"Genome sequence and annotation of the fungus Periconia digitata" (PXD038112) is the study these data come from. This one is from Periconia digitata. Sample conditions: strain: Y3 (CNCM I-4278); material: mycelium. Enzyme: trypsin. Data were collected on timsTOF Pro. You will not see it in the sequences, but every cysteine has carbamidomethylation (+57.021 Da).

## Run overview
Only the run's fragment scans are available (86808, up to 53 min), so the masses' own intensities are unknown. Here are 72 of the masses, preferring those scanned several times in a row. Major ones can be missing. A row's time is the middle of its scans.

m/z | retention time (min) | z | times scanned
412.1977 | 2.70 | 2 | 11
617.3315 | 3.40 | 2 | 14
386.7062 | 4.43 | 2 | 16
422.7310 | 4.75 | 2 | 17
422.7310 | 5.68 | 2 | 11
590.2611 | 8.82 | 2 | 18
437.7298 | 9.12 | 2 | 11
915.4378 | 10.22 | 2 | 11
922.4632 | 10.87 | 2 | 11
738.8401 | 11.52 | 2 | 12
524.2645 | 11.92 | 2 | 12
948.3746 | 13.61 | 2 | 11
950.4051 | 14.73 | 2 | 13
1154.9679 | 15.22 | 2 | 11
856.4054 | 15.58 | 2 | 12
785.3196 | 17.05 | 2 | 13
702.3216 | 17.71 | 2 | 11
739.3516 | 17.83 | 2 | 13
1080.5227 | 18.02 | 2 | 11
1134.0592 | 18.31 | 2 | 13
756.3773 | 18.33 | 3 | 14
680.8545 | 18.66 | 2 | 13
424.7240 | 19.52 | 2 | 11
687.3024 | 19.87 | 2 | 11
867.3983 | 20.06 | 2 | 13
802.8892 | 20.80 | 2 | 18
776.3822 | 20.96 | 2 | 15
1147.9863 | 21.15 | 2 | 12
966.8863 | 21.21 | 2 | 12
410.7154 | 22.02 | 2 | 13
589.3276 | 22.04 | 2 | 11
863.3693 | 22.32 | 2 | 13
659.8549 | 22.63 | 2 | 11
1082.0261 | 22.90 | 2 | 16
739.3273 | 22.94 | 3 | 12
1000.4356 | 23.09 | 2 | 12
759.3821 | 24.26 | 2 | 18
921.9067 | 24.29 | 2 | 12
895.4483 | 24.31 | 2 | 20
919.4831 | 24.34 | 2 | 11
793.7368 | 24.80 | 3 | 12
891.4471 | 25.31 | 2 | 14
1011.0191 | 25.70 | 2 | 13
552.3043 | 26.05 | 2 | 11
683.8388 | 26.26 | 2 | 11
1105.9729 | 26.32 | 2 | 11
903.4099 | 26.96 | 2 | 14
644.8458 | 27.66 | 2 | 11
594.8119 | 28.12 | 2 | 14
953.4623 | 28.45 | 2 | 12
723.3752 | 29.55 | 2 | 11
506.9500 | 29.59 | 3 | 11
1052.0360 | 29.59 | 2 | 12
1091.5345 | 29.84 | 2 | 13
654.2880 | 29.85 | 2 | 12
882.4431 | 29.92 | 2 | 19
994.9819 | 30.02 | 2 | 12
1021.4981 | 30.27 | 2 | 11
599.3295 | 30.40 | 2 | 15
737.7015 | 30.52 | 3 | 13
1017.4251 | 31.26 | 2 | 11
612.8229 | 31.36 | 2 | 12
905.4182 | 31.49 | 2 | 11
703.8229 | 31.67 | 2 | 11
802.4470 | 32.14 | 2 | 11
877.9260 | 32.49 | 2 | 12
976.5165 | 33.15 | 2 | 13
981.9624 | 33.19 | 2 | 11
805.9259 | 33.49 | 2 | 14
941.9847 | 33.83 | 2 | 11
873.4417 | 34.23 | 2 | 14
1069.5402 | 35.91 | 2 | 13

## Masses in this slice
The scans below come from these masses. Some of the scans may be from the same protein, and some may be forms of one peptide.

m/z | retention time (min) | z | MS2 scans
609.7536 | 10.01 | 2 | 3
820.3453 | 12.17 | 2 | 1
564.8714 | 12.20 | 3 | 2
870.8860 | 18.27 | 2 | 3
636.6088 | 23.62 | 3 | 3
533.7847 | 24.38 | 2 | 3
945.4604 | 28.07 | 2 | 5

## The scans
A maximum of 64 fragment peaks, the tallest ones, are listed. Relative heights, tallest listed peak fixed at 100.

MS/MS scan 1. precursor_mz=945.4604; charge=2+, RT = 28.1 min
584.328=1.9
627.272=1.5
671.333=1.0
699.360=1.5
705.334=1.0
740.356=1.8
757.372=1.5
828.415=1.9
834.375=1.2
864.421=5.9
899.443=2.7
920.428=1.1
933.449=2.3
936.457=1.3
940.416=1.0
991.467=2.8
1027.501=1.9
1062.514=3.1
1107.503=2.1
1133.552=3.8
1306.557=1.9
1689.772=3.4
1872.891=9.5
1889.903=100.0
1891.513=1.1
Annotation:
- b7-NH3, 627.272
- b8-NH3, 740.356
- b8, 757.372
- b9, 828.415
- b10, 899.443
- y9, 920.428
- precursor-H2O 2+, 936.457
- y10, 991.467
- y11, 1062.514
- y12, 1133.552
- precursor, 1889.903
Top hit: GGSTNNLLAAANGDTSALSR
Posterior probability: 60%
Not ruled out: other 40%
From: Meiotically up-regulated protein Msb1/Mug8 domain-containing protein (PDIGIT_LOCUS4572, A0A9W4UC31), if the peptide is right

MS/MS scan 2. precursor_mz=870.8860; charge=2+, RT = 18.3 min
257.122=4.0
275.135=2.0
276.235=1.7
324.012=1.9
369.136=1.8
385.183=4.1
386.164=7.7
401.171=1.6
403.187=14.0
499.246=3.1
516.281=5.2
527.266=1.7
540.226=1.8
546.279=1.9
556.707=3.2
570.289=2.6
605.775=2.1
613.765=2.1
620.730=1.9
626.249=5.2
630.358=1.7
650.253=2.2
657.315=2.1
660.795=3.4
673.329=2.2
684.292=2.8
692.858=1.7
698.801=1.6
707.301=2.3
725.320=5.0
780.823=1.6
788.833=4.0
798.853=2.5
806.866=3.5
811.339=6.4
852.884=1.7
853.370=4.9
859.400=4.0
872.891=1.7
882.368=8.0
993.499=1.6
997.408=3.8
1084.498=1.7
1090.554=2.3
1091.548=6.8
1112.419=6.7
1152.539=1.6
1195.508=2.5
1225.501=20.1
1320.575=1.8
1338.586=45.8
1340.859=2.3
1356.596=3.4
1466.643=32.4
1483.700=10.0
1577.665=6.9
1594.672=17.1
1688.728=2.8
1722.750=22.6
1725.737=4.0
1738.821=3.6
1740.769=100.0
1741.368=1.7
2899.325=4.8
Annotation:
- y2-H2O, 257.122
- y2, 275.135
- y3-H2O, 385.183
- y3-NH3, 386.164
- y3, 403.187
- y4-NH3, 499.246
- y4, 516.281
- b11 2+, 556.707
- b6, 626.249
- b13-H2O 2+, 660.795
- b14-NH3 2+, 725.320
- b8, 811.339
- y7, 859.400
- b9, 882.368
- b10, 997.408
- b11, 1112.419
- b12, 1225.501
- b13-H2O, 1320.575
- b13, 1338.586
- b14, 1466.643
- b15-NH3, 1577.665
- precursor, 1740.769
Top hit: DAHSTNGQADDLIQQQ
Posterior probability: 99%
From: Meiotically up-regulated protein Msb1/Mug8 domain-containing protein (PDIGIT_LOCUS4572, A0A9W4UC31)

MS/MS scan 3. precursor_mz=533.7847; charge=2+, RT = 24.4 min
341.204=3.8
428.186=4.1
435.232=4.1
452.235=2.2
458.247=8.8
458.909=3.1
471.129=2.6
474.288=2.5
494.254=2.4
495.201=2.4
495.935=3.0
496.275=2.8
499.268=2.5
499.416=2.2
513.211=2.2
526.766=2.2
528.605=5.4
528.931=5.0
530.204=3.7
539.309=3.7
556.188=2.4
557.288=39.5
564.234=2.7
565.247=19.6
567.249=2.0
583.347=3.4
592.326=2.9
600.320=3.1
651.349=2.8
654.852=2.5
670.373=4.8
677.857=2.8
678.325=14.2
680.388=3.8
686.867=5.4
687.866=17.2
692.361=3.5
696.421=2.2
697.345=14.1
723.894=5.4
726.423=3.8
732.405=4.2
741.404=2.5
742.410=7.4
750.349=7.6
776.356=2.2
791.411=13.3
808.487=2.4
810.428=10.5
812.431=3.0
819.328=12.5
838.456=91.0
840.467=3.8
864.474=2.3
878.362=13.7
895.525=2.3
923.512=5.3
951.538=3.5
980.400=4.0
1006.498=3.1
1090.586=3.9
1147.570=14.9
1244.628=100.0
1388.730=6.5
Annotation:
- y5, 557.288
- y6, 670.373
- y7, 741.404
- y8, 838.456
- y9, 951.538
Top hit: DLPALPPSEK
Posterior probability: 98%
From: Meiotically up-regulated protein Msb1/Mug8 domain-containing protein (PDIGIT_LOCUS4572, A0A9W4UC31)

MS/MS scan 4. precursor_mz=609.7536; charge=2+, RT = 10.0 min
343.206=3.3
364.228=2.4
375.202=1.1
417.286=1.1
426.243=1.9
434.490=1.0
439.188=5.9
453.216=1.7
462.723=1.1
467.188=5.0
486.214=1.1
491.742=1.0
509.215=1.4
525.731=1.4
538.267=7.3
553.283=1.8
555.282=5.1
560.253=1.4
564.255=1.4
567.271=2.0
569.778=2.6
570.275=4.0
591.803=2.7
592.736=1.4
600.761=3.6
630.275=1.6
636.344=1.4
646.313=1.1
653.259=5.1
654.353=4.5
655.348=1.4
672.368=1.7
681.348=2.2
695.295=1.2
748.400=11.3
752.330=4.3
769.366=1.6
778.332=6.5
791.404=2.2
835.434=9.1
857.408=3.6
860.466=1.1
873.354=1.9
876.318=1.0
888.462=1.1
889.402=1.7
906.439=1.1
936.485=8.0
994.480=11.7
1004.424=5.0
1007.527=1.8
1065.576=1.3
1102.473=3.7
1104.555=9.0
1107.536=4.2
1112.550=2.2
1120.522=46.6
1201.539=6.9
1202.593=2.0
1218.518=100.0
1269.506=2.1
Annotation:
- y3, 343.206
- y4-H3PO4, 426.243
- b4, 467.188
- y5-H3PO4, 555.282
- precursor-H2O 2+, 600.761
- y5, 653.259
- y6-H3PO4, 654.353
- b6, 695.295
- y6, 752.330
- b7-H3PO4, 778.332
- y7-H3PO4, 791.404
- b7, 876.318
- y7, 889.402
- y8-H3PO4, 906.439
- y8, 1004.424
- precursor, 1218.518
Top hit: VDDHVET[Phospho]PAR
Posterior probability: 99%
From: Meiotically up-regulated protein Msb1/Mug8 domain-containing protein (PDIGIT_LOCUS4572, A0A9W4UC31)

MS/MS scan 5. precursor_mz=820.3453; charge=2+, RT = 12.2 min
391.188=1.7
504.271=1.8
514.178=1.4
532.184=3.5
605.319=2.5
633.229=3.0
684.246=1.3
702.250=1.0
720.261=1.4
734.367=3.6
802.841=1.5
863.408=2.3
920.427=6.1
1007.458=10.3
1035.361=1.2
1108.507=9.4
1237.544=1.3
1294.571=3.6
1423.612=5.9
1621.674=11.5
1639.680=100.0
Annotation:
- y3, 391.188
- y4, 504.271
- b5-H2O, 514.178
- b5, 532.184
- y5, 605.319
- b6, 633.229
- b7-H2O, 702.250
- b7, 720.261
- y6, 734.367
- y7, 863.408
- y8, 920.427
- y9, 1007.458
- b10, 1035.361
- y10, 1108.507
- y11, 1237.544
- y12, 1294.571
- y13, 1423.612
- precursor, 1639.680
Top hit: TDEGETSGEETIESR
Posterior probability: 99%
From: Meiotically up-regulated protein Msb1/Mug8 domain-containing protein (PDIGIT_LOCUS4572, A0A9W4UC31)

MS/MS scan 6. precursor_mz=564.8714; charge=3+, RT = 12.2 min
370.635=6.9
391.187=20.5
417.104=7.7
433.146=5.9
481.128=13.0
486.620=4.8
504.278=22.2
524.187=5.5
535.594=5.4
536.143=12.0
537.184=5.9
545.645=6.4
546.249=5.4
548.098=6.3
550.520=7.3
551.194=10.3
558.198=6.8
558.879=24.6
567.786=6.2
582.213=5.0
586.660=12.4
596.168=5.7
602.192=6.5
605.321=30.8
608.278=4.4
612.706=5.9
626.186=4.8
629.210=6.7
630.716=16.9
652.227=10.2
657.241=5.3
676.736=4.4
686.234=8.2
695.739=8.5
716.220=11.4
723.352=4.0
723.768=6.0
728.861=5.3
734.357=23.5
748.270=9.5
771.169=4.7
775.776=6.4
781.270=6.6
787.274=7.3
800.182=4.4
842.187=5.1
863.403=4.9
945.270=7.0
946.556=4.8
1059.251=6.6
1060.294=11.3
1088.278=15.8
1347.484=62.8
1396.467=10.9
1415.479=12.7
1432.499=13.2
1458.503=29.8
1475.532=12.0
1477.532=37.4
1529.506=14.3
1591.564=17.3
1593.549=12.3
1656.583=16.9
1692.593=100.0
Compared with scan 5, the neutral mass is about 52.92 Da heavier. Shared peaks include scan 5's y3, y4, y5, y6 and y7. Shifted by that mass: that scan's b10 to 1088.278, y12 to 1347.484.
Annotation:
- y3, 391.187
- y4, 504.278
- y10-NH3 2+, 546.249
- precursor-H2O 3+, 558.879
- y5, 605.321
- y6, 734.357
- y14-H2O 2+, 787.274
- y7, 863.403
- b10, 1088.278
- y12, 1347.484
- y13-H2O, 1458.503
- y14, 1591.564
- precursor, 1692.593
Top hit: TDEGETSGEETIESR, carrying an iron(III) ion in place of three protons (+52.911 Da) at an undetermined site
Posterior probability: 90%
From: Meiotically up-regulated protein Msb1/Mug8 domain-containing protein (PDIGIT_LOCUS4572, A0A9W4UC31)

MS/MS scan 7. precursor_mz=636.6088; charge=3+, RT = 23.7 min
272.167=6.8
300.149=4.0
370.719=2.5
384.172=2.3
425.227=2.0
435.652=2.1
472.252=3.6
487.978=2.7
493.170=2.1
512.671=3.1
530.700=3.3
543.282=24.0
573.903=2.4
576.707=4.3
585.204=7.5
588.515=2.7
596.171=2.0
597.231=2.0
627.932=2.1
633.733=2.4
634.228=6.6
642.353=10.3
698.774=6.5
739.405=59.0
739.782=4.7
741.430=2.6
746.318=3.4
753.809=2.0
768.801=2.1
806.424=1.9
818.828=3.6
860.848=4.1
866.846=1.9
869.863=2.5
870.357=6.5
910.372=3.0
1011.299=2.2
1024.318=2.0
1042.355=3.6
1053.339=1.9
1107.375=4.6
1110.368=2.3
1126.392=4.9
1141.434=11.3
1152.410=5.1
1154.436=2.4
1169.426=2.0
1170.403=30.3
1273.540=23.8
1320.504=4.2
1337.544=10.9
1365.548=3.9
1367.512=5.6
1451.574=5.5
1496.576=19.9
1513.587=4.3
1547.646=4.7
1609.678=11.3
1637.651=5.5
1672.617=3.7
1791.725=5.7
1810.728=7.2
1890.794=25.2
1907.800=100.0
Annotation:
- y2, 272.167
- b3, 300.149
- y8-H2O 2+, 425.227
- y4, 472.252
- y5, 543.282
- y6, 642.353
- y7, 739.405
- y14-NH3 2+, 739.782
- y16-NH3 2+, 860.848
- b10-NH3, 1024.318
- b11, 1169.426
- y12-NH3, 1320.504
- b13, 1365.548
- y17-NH3, 1791.725
- precursor, 1907.800
Top hit: VAELTGNMDGQPVAAEPR plus an iron(III) ion in place of three protons (+52.911 Da), site not determined
Posterior probability: 40%
Not ruled out: other 60%
From: Meiotically up-regulated protein Msb1/Mug8 domain-containing protein (PDIGIT_LOCUS4572, A0A9W4UC31), if the peptide is right

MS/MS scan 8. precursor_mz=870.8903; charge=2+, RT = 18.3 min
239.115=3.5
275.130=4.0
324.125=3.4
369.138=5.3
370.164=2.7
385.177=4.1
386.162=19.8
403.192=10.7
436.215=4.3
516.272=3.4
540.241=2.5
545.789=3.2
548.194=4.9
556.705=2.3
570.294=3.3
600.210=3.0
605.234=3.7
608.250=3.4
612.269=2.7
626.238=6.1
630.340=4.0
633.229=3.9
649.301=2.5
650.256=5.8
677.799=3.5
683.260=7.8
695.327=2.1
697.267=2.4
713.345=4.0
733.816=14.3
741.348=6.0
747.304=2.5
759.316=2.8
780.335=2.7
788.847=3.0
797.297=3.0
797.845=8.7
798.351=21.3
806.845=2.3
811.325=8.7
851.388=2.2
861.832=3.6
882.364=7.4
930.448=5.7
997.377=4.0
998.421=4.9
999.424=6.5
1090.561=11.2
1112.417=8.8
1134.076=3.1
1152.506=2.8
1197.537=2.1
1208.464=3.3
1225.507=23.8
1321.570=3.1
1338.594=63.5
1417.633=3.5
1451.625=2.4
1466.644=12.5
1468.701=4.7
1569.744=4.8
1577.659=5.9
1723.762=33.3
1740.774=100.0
The same precursor as scan 2 and at about the same time. The peaks in common include scan 2's b11, b11 2+, b12, b13, b14, y2, y3 and y4.
Annotation:
- y2, 275.130
- b3, 324.125
- y3-H2O, 385.177
- y3-NH3, 386.162
- y3, 403.192
- y4, 516.272
- b11-NH3 2+, 548.194
- b11 2+, 556.705
- b6-H2O, 608.250
- b6, 626.238
- b7, 683.260
- b14 2+, 733.816
- b15-H2O 2+, 788.847
- b15 2+, 797.845
- b8, 811.325
- b9, 882.364
- y8, 930.448
- b10, 997.377
- b11, 1112.417
- b12-NH3, 1208.464
- b12, 1225.507
- b13-NH3, 1321.570
- b13, 1338.594
- y13, 1417.633
- b14, 1466.644
- b15-NH3, 1577.659
Top hit: DAHSTNGQADDLIQQQ
Posterior probability: 99%
From: Meiotically up-regulated protein Msb1/Mug8 domain-containing protein (PDIGIT_LOCUS4572, A0A9W4UC31)

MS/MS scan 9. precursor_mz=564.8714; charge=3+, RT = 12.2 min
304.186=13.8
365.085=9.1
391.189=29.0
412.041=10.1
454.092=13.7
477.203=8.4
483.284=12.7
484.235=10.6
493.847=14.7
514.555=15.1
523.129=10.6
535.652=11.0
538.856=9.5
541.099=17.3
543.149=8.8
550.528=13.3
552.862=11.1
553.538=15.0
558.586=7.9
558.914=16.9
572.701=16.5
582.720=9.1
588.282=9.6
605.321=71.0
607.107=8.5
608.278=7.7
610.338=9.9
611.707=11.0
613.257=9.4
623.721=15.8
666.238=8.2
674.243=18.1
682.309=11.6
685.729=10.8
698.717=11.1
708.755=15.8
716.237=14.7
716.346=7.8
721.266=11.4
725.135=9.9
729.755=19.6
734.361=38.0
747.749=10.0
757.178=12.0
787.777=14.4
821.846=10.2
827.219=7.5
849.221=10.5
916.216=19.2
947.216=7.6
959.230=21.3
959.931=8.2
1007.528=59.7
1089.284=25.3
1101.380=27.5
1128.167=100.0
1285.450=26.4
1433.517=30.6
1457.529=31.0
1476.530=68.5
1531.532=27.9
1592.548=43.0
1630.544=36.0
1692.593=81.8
Annotation:
- y3, 391.189
- y10-NH3 2+, 572.701
- y5, 605.321
- y12 2+, 674.243
- y6-H2O, 716.346
- y13-H2O 2+, 729.755
- y6, 734.361
- b9, 959.230
- y13, 1476.530
- precursor, 1692.593
Top hit: TDEGETSGEETIESR with an iron(III) ion in place of three protons (+52.911 Da); the site is not settled
Posterior probability: 40%
Not ruled out: other 60%
From: Meiotically up-regulated protein Msb1/Mug8 domain-containing protein (PDIGIT_LOCUS4572, A0A9W4UC31), if the peptide is right

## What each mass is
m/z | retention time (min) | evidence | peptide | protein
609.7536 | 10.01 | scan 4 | VDDHVET[Phospho]PAR | Meiotically up-regulated protein Msb1/Mug8 domain-containing protein (A0A9W4UC31)
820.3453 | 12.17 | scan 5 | TDEGETSGEETIESR | Meiotically up-regulated protein Msb1/Mug8 domain-containing protein (A0A9W4UC31)
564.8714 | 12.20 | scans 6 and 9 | TDEGETSGEETIESR, carrying an iron(III) ion in place of three protons (+52.911 Da) at an undetermined site | Meiotically up-regulated protein Msb1/Mug8 domain-containing protein (A0A9W4UC31)
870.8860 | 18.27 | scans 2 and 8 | DAHSTNGQADDLIQQQ | Meiotically up-regulated protein Msb1/Mug8 domain-containing protein (A0A9W4UC31)
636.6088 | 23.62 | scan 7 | VAELTGNMDGQPVAAEPR, carrying an iron(III) ion in place of three protons (+52.911 Da) at an undetermined site (only a guess) | Meiotically up-regulated protein Msb1/Mug8 domain-containing protein (A0A9W4UC31), if the peptide is right
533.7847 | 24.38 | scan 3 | DLPALPPSEK | Meiotically up-regulated protein Msb1/Mug8 domain-containing protein (A0A9W4UC31)
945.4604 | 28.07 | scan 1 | GGSTNNLLAAANGDTSALSR (uncertain) | Meiotically up-regulated protein Msb1/Mug8 domain-containing protein (A0A9W4UC31), if the peptide is right

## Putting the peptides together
- Scans 2, 3, 4, 5, 6 and 8: 4 peptides of Meiotically up-regulated protein Msb1/Mug8 domain-containing protein (PDIGIT_LOCUS4572, A0A9W4UC31). These scans cover residues 689-714, 825-834 and 990-1004 of its 1030 residues. Scans 1, 7 and 9 may belong here too.